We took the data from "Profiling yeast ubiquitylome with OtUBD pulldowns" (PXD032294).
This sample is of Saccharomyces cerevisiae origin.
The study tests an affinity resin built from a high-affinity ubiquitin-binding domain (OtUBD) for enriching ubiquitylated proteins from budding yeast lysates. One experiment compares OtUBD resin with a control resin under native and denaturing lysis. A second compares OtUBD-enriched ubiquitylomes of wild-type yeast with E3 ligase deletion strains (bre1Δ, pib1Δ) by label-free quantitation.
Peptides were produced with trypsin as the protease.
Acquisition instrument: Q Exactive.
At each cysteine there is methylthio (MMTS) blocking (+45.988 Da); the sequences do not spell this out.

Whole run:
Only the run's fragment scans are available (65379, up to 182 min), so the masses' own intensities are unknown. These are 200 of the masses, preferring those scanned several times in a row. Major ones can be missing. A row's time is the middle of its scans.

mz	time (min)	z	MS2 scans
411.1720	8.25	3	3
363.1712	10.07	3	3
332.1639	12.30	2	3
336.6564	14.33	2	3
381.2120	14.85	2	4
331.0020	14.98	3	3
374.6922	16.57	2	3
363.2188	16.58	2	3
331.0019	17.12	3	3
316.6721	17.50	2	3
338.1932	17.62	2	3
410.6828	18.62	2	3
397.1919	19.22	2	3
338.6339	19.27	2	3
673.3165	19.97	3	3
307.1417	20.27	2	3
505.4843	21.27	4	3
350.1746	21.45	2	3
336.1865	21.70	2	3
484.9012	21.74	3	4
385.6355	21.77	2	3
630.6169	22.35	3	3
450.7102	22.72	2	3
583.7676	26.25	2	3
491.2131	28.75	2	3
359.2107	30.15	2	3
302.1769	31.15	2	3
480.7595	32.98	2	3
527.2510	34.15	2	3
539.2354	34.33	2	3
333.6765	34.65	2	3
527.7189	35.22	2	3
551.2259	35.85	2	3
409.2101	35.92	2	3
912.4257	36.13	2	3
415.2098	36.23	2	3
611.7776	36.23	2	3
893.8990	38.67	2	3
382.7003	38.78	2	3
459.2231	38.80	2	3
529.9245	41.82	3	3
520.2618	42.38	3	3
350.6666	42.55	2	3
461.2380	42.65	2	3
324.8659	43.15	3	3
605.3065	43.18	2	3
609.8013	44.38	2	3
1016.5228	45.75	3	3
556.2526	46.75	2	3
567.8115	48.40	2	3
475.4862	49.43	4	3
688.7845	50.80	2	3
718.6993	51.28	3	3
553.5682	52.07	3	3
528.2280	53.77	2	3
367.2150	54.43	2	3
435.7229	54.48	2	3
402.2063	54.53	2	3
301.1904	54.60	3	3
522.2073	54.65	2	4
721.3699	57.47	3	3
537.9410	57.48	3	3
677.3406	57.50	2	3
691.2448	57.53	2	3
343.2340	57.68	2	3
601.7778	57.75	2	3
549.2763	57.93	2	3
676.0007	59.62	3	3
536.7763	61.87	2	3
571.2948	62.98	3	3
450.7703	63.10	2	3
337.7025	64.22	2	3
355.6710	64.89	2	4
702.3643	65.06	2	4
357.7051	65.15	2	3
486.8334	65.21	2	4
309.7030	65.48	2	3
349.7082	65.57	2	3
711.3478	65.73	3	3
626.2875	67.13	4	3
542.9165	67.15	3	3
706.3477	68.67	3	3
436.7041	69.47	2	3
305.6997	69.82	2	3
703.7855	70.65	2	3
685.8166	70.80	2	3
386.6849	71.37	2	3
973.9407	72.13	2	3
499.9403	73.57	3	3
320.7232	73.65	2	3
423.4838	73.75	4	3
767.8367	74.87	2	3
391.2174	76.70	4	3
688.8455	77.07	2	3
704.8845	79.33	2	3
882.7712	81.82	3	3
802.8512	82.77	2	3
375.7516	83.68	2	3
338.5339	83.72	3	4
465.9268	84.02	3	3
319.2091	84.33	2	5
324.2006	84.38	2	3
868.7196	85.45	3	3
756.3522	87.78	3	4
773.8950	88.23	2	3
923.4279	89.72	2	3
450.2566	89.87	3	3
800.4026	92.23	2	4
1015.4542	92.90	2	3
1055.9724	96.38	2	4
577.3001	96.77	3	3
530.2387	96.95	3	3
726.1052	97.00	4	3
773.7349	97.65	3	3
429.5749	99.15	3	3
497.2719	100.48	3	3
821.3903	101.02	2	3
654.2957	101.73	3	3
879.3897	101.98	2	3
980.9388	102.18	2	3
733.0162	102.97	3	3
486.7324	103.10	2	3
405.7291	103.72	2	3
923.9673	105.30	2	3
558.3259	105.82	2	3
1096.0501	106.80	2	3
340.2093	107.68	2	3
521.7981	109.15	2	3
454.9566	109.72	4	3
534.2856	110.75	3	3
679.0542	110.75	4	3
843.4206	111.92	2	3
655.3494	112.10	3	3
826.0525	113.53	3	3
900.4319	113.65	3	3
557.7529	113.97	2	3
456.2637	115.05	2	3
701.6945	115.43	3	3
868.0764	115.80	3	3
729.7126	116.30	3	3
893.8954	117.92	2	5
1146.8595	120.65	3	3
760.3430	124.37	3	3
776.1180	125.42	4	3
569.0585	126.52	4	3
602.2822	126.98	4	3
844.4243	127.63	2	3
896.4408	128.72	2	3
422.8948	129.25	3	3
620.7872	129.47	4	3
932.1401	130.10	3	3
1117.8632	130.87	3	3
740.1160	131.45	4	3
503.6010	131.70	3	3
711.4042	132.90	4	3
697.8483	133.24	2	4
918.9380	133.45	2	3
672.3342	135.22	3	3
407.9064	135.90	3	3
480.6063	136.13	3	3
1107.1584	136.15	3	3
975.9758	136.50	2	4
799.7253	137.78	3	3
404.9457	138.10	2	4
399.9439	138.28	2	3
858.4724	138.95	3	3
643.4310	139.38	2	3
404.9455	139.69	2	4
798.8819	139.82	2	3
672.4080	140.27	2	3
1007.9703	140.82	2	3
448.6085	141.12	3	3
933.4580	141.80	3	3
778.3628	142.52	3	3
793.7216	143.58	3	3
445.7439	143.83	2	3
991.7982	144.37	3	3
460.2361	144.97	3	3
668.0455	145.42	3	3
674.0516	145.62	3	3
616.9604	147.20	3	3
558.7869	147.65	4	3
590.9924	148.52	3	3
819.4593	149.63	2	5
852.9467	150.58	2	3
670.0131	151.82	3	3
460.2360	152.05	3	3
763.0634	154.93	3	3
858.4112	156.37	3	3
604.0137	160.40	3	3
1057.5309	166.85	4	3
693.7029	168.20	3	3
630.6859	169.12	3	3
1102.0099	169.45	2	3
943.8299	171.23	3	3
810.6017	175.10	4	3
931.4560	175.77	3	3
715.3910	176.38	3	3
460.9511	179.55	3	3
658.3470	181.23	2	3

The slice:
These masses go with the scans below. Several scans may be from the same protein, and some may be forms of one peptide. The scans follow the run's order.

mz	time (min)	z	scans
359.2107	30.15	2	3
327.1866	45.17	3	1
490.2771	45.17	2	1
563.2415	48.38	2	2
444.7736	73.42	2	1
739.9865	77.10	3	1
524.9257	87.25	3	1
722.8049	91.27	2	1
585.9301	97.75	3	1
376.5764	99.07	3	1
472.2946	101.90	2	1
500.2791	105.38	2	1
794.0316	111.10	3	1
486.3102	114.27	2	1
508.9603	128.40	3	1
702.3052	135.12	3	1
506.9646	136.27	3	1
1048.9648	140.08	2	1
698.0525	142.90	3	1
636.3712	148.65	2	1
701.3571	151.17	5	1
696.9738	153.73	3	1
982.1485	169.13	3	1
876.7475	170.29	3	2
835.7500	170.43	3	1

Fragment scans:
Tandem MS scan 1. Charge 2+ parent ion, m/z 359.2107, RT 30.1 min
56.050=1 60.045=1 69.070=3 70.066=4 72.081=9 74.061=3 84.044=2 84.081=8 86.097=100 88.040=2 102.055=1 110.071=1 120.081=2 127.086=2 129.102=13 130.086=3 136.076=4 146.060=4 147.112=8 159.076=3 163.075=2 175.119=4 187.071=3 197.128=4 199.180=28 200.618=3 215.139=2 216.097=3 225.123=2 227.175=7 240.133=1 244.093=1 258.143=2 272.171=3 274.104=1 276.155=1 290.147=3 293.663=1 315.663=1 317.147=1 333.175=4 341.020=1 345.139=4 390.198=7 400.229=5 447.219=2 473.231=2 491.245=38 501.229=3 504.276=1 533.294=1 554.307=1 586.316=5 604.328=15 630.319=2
Interpreted peaks:
147.112  y1
276.155  y2
333.175  y3
390.198  y4
491.245  y5
604.328  y6
227.175  b2
129.102  y1-18
130.086  y1-17
258.143  y2-18
473.231  y5-18
586.316  y6-18
293.663  y6-18^2
199.180  a2
159.076  TG internal
187.071  GE internal
197.128  LT-18 internal
215.139  LT internal
216.097  TGG internal
244.093  GGE internal
345.139  TGGE internal
74.061  imm. T
84.044  imm. E-18
84.081  imm. K-17
86.097  imm. L/I
102.055  imm. E
Proposed sequence: ILTGGEK - 0.99
Source protein: Magnesium-activated aldehyde dehydrogenase, cytosolic (ALD6, P54115)

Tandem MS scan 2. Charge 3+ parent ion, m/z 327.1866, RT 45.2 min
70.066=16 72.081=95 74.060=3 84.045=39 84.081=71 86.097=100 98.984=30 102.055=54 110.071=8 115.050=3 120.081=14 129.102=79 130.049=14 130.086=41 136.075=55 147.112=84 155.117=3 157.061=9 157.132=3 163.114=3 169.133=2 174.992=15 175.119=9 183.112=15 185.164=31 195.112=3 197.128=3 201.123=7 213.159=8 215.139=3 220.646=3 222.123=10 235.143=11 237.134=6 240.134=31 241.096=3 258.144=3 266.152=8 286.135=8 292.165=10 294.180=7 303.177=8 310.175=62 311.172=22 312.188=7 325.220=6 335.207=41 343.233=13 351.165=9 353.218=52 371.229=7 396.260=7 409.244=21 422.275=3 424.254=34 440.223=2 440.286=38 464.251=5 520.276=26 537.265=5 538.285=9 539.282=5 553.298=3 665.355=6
Interpreted peaks:
147.112  y1
74.060  y1^2
310.175  y2
409.244  y3
538.285  y4
258.144  b2
371.229  b3
129.102  y1-18
130.086  y1-17
292.165  y2-18
520.276  y4-18
240.134  b2-18
353.218  b3-18
424.254  b4-18
553.298  b5-18
102.055  a1
343.233  a3
72.081  imm. V
84.045  imm. E-18
84.081  imm. K-17
86.097  imm. L/I
136.075  imm. Y
Proposed sequence: EKLAEVYK - 0.99
Source protein: Small ribosomal subunit protein eS24A (RPS24A, P0CX31)

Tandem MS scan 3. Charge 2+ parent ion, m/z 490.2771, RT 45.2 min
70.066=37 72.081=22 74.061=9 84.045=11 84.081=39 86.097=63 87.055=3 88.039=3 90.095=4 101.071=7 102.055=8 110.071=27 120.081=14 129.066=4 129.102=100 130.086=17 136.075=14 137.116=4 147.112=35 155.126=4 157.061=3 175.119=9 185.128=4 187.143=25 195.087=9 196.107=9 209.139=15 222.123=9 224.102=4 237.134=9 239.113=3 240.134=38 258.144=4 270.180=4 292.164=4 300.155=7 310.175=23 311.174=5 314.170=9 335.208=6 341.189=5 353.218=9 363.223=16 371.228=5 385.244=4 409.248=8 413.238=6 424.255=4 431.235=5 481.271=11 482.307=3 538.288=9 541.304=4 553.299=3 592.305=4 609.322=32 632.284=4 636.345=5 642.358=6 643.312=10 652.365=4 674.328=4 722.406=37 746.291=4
Same neutral mass as scan 2, in a different charge state and at about the same time. Shared peaks include that scan's b2, b3, y1, y2 and y4.
Interpreted peaks:
147.112  y1
310.175  y2
538.288  y4
609.322  y5
722.406  y6
258.144  b2
371.228  b3
129.102  y1-18
130.086  y1-17
292.164  y2-18
240.134  b2-18
353.218  b3-18
424.255  b4-18
553.299  b5-18
652.365  b6-18
102.055  a1
481.271  p-18^2
185.128  LA internal
300.155  AEV internal
314.170  LAE internal
413.238  LAEV internal
72.081  imm. V
84.045  imm. E-18
84.081  imm. K-17
86.097  imm. L/I
136.075  imm. Y
Proposed sequence: EKLAEVYK - 0.99
Source protein: Small ribosomal subunit protein eS24A (RPS24A, P0CX31)

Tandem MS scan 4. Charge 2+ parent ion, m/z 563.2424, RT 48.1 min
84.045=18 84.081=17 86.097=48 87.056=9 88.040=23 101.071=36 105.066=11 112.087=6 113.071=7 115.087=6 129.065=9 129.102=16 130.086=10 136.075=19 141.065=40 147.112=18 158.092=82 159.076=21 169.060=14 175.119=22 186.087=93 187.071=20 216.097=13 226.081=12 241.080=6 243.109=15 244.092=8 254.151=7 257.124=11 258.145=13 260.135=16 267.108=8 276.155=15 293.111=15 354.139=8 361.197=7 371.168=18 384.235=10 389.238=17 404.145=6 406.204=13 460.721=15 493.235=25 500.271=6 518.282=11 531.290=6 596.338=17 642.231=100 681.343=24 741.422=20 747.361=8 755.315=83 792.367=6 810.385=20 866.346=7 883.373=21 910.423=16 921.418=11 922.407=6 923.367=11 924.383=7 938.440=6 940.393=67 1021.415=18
Interpreted peaks:
175.119  y1
406.204  y4
493.235  y5
642.231  y6
755.315  y7
883.373  y8
940.393  y9
186.087  b2
243.109  b3
371.168  b4
866.346  y8-17
923.367  y9-17
169.060  b2-17
226.081  b3-17
354.139  b4-17
87.056  a1
158.092  a2
129.065  AG internal
257.124  AGQ internal
84.045  imm. Q-17
86.097  imm. L/I
101.071  imm. Q
112.087  imm. R-17
Proposed sequence: NAGQICSSGSR - 0.99
Source protein: Magnesium-activated aldehyde dehydrogenase, cytosolic (ALD6, P54115)
Further peaks fit a co-eluting peptide: ADQEYEIEK, 2+, precursor 562.76. Ions: y1 147.112, b2 187.071, y2 276.155, y3 389.238, y4 518.282, y5 681.343, y6 810.385, y7 938.440

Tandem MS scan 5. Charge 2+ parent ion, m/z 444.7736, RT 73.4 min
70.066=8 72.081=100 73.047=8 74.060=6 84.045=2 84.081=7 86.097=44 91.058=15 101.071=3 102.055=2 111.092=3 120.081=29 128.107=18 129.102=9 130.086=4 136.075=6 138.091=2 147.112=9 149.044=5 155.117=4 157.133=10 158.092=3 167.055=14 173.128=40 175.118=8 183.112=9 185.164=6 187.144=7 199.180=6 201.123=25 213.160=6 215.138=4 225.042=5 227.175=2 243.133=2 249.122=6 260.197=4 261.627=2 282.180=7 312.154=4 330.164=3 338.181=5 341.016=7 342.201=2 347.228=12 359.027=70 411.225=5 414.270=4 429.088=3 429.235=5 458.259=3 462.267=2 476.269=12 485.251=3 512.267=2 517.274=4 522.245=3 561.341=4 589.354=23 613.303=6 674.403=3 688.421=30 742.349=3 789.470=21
Interpreted peaks:
147.112  y1
260.197  y2
347.228  y3
476.269  y4
589.354  y5
688.421  y6
789.470  y7
201.123  b2
129.102  y1-18
130.086  y1-17
458.259  y4-18
183.112  b2-18
282.180  b3-18
173.128  a2
185.164  VI-28 internal
213.160  VI internal
215.138  IE-28 internal
243.133  IE internal
312.154  IES-18 internal
330.164  IES internal
342.201  VIE internal
429.235  VIES internal
72.081  imm. V
74.060  imm. T
84.045  imm. E-18
84.081  imm. K-17
86.097  imm. L/I
102.055  imm. E
Proposed sequence: VTVIESIK - 0.99
Source protein: Cullin-3 (CUL3, P53202)

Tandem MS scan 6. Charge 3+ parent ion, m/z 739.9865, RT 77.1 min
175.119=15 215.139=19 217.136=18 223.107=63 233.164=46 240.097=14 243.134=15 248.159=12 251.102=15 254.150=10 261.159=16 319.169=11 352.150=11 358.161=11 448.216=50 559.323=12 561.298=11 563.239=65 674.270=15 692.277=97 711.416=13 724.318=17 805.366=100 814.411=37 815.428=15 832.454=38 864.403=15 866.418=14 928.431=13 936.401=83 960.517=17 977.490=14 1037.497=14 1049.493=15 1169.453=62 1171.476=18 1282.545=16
Interpreted peaks:
175.119  y1
319.169  y3
448.216  y4
563.239  y5
692.277  y6
805.366  y7
936.401  y8
1049.493  y9
251.102  b2
352.150  b3
724.318  b6
1169.453  b11
1282.545  b12
674.270  y6-18
223.107  a2
215.139  EI-28 internal
243.134  EI internal
358.161  DEI internal
Proposed sequence: SYTDKEGGSDEIMLEDESGR - 0.99
Source protein: DNA polymerase delta small subunit (POL31, P46957)

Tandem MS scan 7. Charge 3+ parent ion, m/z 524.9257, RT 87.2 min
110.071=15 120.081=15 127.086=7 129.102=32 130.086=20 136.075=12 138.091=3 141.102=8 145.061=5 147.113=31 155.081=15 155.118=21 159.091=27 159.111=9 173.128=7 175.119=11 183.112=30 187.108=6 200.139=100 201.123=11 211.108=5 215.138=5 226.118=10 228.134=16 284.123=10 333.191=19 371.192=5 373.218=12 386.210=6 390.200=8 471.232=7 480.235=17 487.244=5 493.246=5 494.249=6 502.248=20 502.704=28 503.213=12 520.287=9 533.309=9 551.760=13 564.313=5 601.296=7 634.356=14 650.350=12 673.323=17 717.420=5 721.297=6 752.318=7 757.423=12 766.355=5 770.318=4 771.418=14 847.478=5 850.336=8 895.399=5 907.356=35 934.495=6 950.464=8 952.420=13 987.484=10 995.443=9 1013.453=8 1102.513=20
Interpreted peaks:
147.113  y1
333.191  y2
533.309  y4
634.356  y5
771.418  y6
386.210  y6^2
987.484  y8
494.249  y8^2
1102.513  y9
551.760  y9^2
601.296  y10^2
228.134  b2
673.323  b7
129.102  y1-18
130.086  y1-17
211.108  b2-17
200.139  a2
145.061  GS internal
159.111  SV-28 internal
173.128  SL-28 internal
183.112  SL-18 internal
187.108  SV internal
201.123  SL internal
110.071  imm. H
159.091  imm. W
Proposed sequence: NLGSVDSEHTSLWK - 0.99
Source protein: Cullin-3 (CUL3, P53202)

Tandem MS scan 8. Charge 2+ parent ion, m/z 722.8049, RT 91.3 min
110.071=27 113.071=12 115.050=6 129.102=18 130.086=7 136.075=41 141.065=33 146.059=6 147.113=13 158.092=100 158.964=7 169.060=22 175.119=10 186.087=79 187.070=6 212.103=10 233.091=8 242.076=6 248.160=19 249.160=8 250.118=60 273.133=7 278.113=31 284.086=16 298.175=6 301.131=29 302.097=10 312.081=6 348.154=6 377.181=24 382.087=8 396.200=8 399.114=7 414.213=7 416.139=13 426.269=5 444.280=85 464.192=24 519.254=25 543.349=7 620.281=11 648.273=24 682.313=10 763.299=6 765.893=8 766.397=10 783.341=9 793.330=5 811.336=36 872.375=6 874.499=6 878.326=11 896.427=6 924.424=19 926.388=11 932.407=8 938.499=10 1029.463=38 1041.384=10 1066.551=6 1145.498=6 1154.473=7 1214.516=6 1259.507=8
Interpreted peaks:
519.254  y4
682.313  y5
932.407  y7
1029.463  y8
1259.507  y10
186.087  b2
416.139  b4
763.299  b7
169.060  b2-17
284.086  b3-17
399.114  b4-17
158.092  a2
302.097  ADD internal
348.154  PSY internal
414.213  HYL internal
464.192  YYH internal
648.273  PSYYH internal
811.336  PSYYHY internal
110.071  imm. H
136.075  imm. Y
Proposed sequence: NADDPSYYHYLS - 0.90
Source protein: Cullin-3 (CUL3, P53202)
Further peaks fit a co-eluting peptide: NYVQTM(+15.99)FVPVTK, 2+, precursor 721.87. Ions: y1 147.113, y2 248.160, b2 278.113, b3 377.181, y4 444.280, y5 543.349, y8 938.499, y9 1066.551

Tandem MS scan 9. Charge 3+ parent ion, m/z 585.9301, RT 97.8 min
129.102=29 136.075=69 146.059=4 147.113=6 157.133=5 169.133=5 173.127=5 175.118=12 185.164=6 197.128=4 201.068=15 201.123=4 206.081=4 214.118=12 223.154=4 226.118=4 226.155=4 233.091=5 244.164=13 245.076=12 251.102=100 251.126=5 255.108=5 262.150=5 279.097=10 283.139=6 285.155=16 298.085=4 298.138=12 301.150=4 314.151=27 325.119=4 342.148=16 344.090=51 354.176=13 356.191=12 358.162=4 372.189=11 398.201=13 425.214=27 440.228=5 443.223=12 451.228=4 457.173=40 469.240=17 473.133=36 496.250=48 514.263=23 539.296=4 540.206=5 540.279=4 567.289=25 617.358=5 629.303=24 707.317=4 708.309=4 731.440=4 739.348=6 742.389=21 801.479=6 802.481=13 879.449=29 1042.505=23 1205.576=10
Interpreted peaks:
175.118  y1
629.303  y4
742.389  y5
879.449  y6
440.228  y6^2
1042.505  y7
1205.576  y8
739.348  y11^2
279.097  b2
251.102  a2
136.075  imm. Y
Proposed sequence: DYGSQYYHIYQYR - 0.99
Source protein: DNA polymerase delta small subunit (POL31, P46957)

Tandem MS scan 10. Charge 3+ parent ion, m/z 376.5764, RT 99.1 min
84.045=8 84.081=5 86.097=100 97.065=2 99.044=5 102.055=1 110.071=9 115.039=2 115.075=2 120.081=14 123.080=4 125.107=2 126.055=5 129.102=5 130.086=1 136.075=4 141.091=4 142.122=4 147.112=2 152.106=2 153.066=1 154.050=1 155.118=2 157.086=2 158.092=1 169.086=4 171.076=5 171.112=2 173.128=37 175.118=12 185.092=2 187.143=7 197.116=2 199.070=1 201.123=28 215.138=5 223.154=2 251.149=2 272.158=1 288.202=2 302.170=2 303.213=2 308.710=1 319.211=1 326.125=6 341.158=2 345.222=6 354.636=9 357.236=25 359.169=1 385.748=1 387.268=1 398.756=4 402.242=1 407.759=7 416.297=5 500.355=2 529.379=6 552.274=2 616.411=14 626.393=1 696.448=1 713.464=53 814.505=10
Interpreted peaks:
175.118  y1
303.213  y2
416.297  y3
529.379  y4
616.411  y5
308.710  y5^2
713.464  y6
357.236  y6^2
814.505  y7
407.759  y7^2
201.123  b2
158.092  y1-17
398.756  y7-18^2
173.128  a2
185.092  PS internal
187.143  LT-28 internal
215.138  LT internal
302.170  SLT internal
84.081  imm. K-17
86.097  imm. L/I
Proposed sequence: LSLTPSILKR - 0.99
Source protein: Cullin-3 (CUL3, P53202)

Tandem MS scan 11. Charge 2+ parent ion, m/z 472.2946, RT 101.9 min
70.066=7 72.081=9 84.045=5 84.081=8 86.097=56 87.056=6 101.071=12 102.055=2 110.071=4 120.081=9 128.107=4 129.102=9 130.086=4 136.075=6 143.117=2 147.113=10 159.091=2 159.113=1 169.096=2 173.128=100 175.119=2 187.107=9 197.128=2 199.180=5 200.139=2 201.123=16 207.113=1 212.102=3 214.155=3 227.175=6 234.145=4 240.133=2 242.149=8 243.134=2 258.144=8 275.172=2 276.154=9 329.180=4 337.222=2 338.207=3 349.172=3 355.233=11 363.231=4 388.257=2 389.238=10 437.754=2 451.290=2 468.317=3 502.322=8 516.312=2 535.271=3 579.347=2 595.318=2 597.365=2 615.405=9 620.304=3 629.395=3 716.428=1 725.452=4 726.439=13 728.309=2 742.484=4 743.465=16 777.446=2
Interpreted peaks:
147.113  y1
276.154  y2
389.238  y3
502.322  y4
615.405  y5
743.465  y6
201.123  b2
329.180  b3
129.102  y1-18
130.086  y1-17
258.144  y2-18
725.452  y6-18
726.439  y6-17
363.231  y6-18^2
173.128  a2
199.180  LL-28 internal
214.155  IQ-28 internal
227.175  LL internal
242.149  IQ internal
243.134  IE internal
355.233  IQL internal
468.317  IQLL internal
84.045  imm. E-18
84.081  imm. K-17
86.097  imm. L/I
101.071  imm. Q
102.055  imm. E
Proposed sequence: SIQLLIEK - 0.99
Source protein: Cullin-3 (CUL3, P53202)

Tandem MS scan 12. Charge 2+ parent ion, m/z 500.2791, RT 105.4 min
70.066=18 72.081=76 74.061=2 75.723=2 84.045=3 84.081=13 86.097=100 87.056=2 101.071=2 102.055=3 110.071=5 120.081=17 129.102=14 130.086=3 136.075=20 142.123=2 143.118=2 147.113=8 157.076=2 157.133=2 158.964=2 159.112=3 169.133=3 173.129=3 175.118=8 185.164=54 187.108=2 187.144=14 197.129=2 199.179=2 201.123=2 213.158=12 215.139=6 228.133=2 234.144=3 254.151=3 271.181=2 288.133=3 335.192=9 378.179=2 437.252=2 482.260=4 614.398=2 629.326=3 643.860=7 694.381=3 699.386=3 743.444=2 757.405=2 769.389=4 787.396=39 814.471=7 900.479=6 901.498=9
Interpreted peaks:
147.113  y1
234.144  y2
335.192  y3
482.260  y4
629.326  y5
787.396  y7
900.479  y8
213.158  b2
129.102  y1-18
130.086  y1-17
769.389  y7-18
185.164  a2
72.081  imm. V
74.061  imm. T
84.081  imm. K-17
86.097  imm. L/I
120.081  imm. F
Proposed sequence: VLGTFFTSK - 0.99
Source protein: Cullin-3 (CUL3, P53202)

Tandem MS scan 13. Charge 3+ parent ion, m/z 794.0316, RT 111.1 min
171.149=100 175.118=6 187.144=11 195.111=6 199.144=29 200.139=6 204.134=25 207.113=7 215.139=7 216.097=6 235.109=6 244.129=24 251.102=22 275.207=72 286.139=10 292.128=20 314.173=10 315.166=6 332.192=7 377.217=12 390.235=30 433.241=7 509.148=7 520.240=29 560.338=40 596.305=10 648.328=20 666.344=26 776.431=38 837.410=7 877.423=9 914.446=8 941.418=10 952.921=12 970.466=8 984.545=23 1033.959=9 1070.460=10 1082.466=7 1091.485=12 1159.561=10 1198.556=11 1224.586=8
Interpreted peaks:
204.134  y2
332.192  y3
433.241  y4
596.305  y5
941.418  y8
1070.460  y9
1198.556  y10
837.410  y14^2
1033.959  y17^2
1091.485  y18^2
199.144  b2
314.173  b3
315.166  y3-17
1082.466  y18-18^2
171.149  a2
509.148  DYDD internal
Proposed sequence: VVDYDDFNTLKETEDYTQGK - 0.99
Source protein: Protein AST2 (AST2, P39945)

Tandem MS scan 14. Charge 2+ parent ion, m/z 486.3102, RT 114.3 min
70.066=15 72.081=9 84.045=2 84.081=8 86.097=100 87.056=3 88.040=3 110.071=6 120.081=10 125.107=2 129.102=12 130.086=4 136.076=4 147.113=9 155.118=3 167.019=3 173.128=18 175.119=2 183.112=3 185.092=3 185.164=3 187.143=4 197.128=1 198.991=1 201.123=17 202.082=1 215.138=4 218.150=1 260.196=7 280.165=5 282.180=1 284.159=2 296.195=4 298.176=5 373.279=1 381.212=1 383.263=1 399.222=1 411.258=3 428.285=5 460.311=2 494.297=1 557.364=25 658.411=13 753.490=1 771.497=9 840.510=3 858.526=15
Against scan 10, this peptide measures about 156.10 Da lighter. Shared peaks include scan 10's b2. Moved by the same mass: scan 10's y2 to 147.113 (y1 here), y3 to 260.196 (y2 here), y4 to 373.279 (y3 here), y5 to 460.311 (y4 here), y6 to 557.364 (y5 here).
Interpreted peaks:
147.113  y1
260.196  y2
373.279  y3
460.311  y4
557.364  y5
658.411  y6
771.497  y7
858.526  y8
201.123  b2
129.102  y1-18
130.086  y1-17
753.490  y7-18
840.510  y8-18
183.112  b2-18
296.195  b3-18
494.297  b5-18
173.128  a2
185.092  PS internal
187.143  LT-28 internal
197.128  LT-18 internal
215.138  LT internal
280.165  PSI-18 internal
298.176  PSI internal
399.222  SLTP internal
411.258  PSIL internal
70.066  imm. P
84.081  imm. K-17
86.097  imm. L/I
Proposed sequence: LSLTPSILK - 0.99
Source protein: Cullin-3 (CUL3, P53202)

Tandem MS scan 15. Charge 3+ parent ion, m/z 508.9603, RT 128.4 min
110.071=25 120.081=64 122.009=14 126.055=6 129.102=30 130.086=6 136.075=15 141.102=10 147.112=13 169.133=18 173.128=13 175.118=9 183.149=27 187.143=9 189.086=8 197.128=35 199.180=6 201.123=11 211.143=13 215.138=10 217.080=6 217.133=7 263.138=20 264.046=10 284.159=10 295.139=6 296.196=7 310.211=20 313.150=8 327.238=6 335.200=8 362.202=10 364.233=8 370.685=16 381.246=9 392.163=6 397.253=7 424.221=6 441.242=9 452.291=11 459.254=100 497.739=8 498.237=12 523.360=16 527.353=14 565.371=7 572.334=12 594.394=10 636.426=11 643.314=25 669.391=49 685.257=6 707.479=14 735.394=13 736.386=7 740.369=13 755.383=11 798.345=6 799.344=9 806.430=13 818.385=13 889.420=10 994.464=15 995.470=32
Interpreted peaks:
147.112  y1
362.202  y3
459.254  y4
572.334  y5
669.391  y6
335.200  y6^2
818.385  y7
889.420  y8
327.238  b3
523.360  b5
707.479  b7
129.102  y1-18
130.086  y1-17
441.242  y4-18
211.143  b2-17
310.211  b3-17
295.139  PSQ-18 internal
296.196  VPV internal
313.150  PSQ internal
381.246  PVIA internal
Proposed sequence: VKVPVIACPLPSQK - 0.99
Source protein: Cullin-3 (CUL3, P53202)

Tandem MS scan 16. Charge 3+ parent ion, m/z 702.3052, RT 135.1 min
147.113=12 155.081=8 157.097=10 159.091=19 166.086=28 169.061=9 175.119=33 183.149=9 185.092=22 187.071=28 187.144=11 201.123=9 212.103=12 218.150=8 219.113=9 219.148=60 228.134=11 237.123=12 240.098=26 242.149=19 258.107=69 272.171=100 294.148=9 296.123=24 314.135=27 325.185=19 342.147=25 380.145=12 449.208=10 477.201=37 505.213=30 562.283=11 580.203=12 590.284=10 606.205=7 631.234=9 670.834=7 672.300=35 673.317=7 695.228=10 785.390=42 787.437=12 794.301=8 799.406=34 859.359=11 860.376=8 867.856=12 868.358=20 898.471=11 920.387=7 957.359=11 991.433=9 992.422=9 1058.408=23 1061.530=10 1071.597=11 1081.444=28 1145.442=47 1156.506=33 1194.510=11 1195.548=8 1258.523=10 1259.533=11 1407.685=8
Interpreted peaks:
147.113  y1
294.148  y2
580.203  y4
695.228  y5
794.301  y6
957.359  y7
1058.408  y8
1145.442  y9
1258.523  y10
867.856  y14^2
187.071  b2
258.107  b3
631.234  y5-64
1081.444  y9-64
169.061  b2-18
240.098  b3-18
242.149  GAL internal
296.123  PSE-18 internal
314.135  PSE internal
380.145  SEY internal
590.284  PSEYL internal
868.358  y14^2 M+1
1259.533  y10 M+1
Proposed sequence: EGALPSEYLSTYVDHCM(+15.99)K - 0.99
Source protein: Cullin-3 (CUL3, P53202)

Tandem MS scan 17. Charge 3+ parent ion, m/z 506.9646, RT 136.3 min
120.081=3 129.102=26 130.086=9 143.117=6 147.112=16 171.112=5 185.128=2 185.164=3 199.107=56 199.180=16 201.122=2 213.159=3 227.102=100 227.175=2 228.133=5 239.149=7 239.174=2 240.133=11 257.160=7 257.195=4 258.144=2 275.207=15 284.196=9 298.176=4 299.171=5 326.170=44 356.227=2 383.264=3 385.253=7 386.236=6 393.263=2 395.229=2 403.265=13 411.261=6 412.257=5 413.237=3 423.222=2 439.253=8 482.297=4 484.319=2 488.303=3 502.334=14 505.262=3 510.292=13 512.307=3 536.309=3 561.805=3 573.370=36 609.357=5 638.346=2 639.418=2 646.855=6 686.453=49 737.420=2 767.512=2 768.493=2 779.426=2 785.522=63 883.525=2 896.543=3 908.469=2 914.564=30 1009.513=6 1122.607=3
Interpreted peaks:
147.112  y1
423.222  y3
536.309  y4
326.170  y5^2
779.426  y6
908.469  y7
1009.513  y8
505.262  y8^2
1122.607  y9
561.805  y9^2
646.855  y11^2
227.175  b2
284.196  b3
129.102  y1-18
130.086  y1-17
258.144  y2-18
638.346  y11-17^2
199.180  a2
120.081  imm. F
Proposed sequence: LIGLLTEKDIFEK - 0.99
Source protein: Cullin-3 (CUL3, P53202)

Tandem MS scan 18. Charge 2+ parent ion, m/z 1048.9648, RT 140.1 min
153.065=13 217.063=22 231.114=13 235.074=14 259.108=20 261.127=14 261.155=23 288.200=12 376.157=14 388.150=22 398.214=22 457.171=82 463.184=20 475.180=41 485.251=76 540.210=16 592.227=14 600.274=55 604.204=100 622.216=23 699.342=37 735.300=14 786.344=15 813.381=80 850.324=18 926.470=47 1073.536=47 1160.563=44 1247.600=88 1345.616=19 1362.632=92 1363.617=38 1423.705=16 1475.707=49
Interpreted peaks:
261.155  y2
398.214  y3
485.251  y4
600.274  y5
699.342  y6
813.381  y7
926.470  y8
1073.536  y9
1160.563  y10
1247.600  y11
1362.632  y12
1475.707  y13
259.108  b2
388.150  b3
475.180  b4
622.216  b5
735.300  b6
850.324  b7
1345.616  y12-17
457.171  b4-18
604.204  b5-18
231.114  a2
217.063  SM(+15.99)-18 internal
235.074  SM(+15.99) internal
261.127  M(+15.99)L internal
463.184  SM(+15.99)LD internal
Proposed sequence: (-17.03)-QFESM(+15.99)LDSSFLNVDSHNK - 0.99
Source protein: Cullin-3 (CUL3, P53202)

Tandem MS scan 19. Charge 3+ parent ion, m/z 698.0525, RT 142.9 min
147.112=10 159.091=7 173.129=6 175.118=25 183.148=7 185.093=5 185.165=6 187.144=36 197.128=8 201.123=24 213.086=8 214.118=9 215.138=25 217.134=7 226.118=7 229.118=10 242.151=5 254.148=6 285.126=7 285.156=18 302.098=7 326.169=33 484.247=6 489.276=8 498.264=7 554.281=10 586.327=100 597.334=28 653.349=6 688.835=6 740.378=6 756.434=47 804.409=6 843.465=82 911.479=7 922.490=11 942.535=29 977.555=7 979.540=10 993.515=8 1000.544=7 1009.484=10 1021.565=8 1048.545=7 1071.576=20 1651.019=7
Interpreted peaks:
175.118  y1
489.276  y4
586.327  y5
756.434  y7
843.465  y8
942.535  y9
1071.576  y10
214.118  b2
285.156  b3
484.247  b5
597.334  b6
922.490  b9
1021.565  b10
201.123  LD-28 internal
226.118  PQ internal
229.118  LD internal
242.151  QL internal
326.169  PLD internal
554.281  PLDVE internal
653.349  PLDVEV internal
Proposed sequence: VNAAQLPLDVEVSGLPQVSR - 0.99
Source protein: Protein MGA2 (MGA2, P40578)

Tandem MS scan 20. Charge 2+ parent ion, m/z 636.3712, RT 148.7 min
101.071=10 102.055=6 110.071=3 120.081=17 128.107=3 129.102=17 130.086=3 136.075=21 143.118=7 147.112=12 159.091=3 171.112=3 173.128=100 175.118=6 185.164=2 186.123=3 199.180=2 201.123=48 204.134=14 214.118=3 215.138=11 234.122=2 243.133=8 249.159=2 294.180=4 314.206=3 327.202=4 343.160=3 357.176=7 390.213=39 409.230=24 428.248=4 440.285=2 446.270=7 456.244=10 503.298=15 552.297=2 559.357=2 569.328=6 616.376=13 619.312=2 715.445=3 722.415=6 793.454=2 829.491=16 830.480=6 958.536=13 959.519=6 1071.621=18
Interpreted peaks:
147.112  y1
204.134  y2
390.213  y3
503.298  y4
616.376  y5
715.445  y6
829.491  y7
958.536  y8
1071.621  y9
201.123  b2
314.206  b3
129.102  y1-18
130.086  y1-17
186.123  y2-18
173.128  a2
214.118  NV internal
215.138  LE-28 internal
243.133  LE internal
327.202  NVL internal
343.160  ENV internal
357.176  LEN internal
440.285  NVLI internal
456.244  VLEN internal
102.055  imm. E
159.091  imm. W
Proposed sequence: TVLENVLIWGK - 0.99
Source protein: Cullin-3 (CUL3, P53202)

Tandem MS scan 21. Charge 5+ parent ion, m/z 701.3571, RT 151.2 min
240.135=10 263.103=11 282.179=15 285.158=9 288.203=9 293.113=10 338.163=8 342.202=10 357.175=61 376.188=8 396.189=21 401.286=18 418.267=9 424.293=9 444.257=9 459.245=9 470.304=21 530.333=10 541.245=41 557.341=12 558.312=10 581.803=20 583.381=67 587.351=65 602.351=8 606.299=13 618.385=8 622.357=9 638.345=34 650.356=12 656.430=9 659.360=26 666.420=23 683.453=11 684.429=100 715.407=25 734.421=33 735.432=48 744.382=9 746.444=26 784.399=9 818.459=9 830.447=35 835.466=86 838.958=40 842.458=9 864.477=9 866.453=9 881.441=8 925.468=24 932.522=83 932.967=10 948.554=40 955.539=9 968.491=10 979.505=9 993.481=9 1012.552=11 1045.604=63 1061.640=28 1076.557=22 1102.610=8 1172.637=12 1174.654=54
Interpreted peaks:
288.203  y2
401.286  y3
530.333  y4
587.351  y5
734.421  y6
835.466  y7
948.554  y8
1061.640  y9
932.967  y16^2
968.491  y17^2
541.245  b5
581.803  b11^2
638.345  b12^2
784.399  b14^2
866.453  y15-18^2
338.163  b3-18
282.179  PAL internal
622.357  PDKPAL internal
Proposed sequence: HAFANPDKPALIYEADDESDNKIITFGELLR - 0.90
Source protein: Acetyl-coenzyme A synthetase 2 (ACS2, P52910)

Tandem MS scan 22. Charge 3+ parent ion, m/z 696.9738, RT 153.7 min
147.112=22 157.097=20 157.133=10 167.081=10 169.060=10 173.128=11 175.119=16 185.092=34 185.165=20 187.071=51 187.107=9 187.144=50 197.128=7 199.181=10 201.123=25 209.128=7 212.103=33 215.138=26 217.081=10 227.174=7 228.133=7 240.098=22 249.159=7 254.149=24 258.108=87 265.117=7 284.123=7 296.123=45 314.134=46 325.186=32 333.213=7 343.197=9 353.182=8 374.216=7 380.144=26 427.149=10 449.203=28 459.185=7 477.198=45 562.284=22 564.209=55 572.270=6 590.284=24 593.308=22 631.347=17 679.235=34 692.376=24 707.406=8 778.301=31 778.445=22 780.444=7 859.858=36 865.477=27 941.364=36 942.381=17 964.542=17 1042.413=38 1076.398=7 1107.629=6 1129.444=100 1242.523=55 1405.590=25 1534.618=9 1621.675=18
Compared with scan 16, this peptide measures about 15.99 Da lighter. Shared peaks include that scan's b2, b3 and y1. Shifted by that mass: that scan's y4 to 564.209, y5 to 679.235, y6 to 778.301, y7 to 941.364, y8 to 1042.413.
Interpreted peaks:
147.112  y1
427.149  y3
564.209  y4
679.235  y5
778.301  y6
941.364  y7
1042.413  y8
1129.444  y9
1242.523  y10
1405.590  y11
1621.675  y13
859.858  y14^2
187.071  b2
258.108  b3
169.060  b2-18
240.098  b3-18
353.182  b4-18
157.097  PS-28 internal
167.081  PS-18 internal
173.128  LS-28 internal
185.092  PS internal
201.123  LS internal
217.081  SE internal
265.117  TY internal
296.123  PSE-18 internal
314.134  PSE internal
380.144  SEY internal
477.198  PSEY internal
590.284  PSEYL internal
Proposed sequence: EGALPSEYLSTYVDHCMK - 0.99
Source protein: Cullin-3 (CUL3, P53202)

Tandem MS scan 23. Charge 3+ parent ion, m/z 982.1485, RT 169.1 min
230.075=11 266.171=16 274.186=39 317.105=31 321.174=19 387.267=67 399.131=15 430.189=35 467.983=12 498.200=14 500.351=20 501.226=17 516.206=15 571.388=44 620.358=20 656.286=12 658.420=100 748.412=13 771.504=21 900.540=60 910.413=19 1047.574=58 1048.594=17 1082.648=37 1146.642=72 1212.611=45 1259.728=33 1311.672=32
Interpreted peaks:
274.186  y2
387.267  y3
500.351  y4
571.388  y5
658.420  y6
771.504  y7
900.540  y8
1047.574  y9
1146.642  y10
1259.728  y11
317.105  b3
430.189  b4
501.226  b5
1082.648  y10-64
656.286  b7-17
230.075  DN internal
Proposed sequence: SDNLATASSVDTYDNEIVM(+15.99)ELSAIIVR picked at isotope +2 - 0.95
Source protein: Cullin-3 (CUL3, P53202)

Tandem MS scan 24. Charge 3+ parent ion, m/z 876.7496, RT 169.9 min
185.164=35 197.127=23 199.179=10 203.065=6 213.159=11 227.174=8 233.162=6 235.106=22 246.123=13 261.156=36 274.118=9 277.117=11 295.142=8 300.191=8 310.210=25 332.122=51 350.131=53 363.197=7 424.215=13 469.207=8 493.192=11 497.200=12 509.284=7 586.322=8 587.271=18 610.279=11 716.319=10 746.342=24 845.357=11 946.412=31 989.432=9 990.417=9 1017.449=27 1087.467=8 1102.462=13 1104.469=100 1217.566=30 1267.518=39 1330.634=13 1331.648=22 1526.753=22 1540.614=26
Interpreted peaks:
261.156  y2
424.215  y3
587.271  y4
716.319  y5
845.357  y6
946.412  y7
1017.449  y8
1104.469  y9
1217.566  y10
1330.634  y11
1526.753  y13
203.065  b2
350.131  b3
497.200  b4
610.279  b5
1102.462  b9
1087.467  y9-17
332.122  b3-18
469.207  a4
185.164  VL-28 internal
197.127  PV internal
199.179  LI-28 internal
213.159  VL internal
227.174  LI internal
235.106  SF internal
277.117  FE internal
295.142  FF internal
310.210  PVL internal
493.192  TDFE internal
Proposed sequence: DSFFLTDFEPVLISATEEYYNK - 0.99
Source protein: Cullin-3 (CUL3, P53202)

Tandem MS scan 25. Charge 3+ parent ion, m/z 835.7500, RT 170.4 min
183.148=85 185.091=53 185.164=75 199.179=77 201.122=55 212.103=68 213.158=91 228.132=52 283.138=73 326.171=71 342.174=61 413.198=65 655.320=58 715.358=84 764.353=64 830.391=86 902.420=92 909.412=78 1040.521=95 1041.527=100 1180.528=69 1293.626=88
Interpreted peaks:
909.412  y7
1180.528  y10
1293.626  y11
228.132  b2
342.174  b3
Proposed sequence: LNNLTGDVSNAILGDVFSMYFSK - 0.60
Source protein: Cullin-3 (CUL3, P53202), if the peptide is right

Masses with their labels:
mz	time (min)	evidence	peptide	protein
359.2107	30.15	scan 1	ILTGGEK	ALD6
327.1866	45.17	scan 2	EKLAEVYK	RPS24A
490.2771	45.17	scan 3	EKLAEVYK	RPS24A
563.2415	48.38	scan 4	NAGQICSSGSR	ALD6
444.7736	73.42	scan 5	VTVIESIK	CUL3
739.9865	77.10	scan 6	SYTDKEGGSDEIMLEDESGR	POL31
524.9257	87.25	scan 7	NLGSVDSEHTSLWK	CUL3
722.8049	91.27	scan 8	NADDPSYYHYLS	CUL3
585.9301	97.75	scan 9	DYGSQYYHIYQYR	POL31
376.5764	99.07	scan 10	LSLTPSILKR	CUL3
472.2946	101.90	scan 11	SIQLLIEK	CUL3
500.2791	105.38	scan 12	VLGTFFTSK	CUL3
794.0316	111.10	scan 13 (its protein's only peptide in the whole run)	VVDYDDFNTLKETEDYTQGK	AST2 (rests on one peptide)
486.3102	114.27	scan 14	LSLTPSILK	CUL3
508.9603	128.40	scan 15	VKVPVIACPLPSQK	CUL3
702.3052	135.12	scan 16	EGALPSEYLSTYVDHCM(+15.99)K	CUL3
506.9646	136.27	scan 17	LIGLLTEKDIFEK	CUL3
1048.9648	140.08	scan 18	(-17.03)-QFESM(+15.99)LDSSFLNVDSHNK	CUL3
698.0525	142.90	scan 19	VNAAQLPLDVEVSGLPQVSR	MGA2
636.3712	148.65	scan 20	TVLENVLIWGK	CUL3
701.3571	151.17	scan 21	HAFANPDKPALIYEADDESDNKIITFGELLR	ACS2
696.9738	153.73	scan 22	EGALPSEYLSTYVDHCMK	CUL3
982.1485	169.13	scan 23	SDNLATASSVDTYDNEIVM(+15.99)ELSAIIVR picked at isotope +2	CUL3
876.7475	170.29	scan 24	DSFFLTDFEPVLISATEEYYNK	CUL3
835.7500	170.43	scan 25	LNNLTGDVSNAILGDVFSMYFSK (uncertain)	CUL3, if the peptide is right

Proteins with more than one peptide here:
- Scans 1 and 4: 2 peptides of Magnesium-activated aldehyde dehydrogenase, cytosolic (ALD6, P54115). These scans cover residues 301-311 and 372-378 of its 500 residues.
- Scans 5, 7, 8, 10, 11, 12, 14, 15, 16, 17, 18, 20, 22, 23 and 24: 14 peptides of Cullin-3 (CUL3, P53202). These scans cover residues 165-178, 192-213, 234-251, 254-264, 299-306, 380-397, 419-431, 461-469, 645-685, 710-727 and 733-744 of its 744 residues. Scan 25 may belong here too.
- Scans 6 and 9: 2 peptides of DNA polymerase delta small subunit (POL31, P46957). These scans cover residues 48-60 and 135-154 of its 487 residues.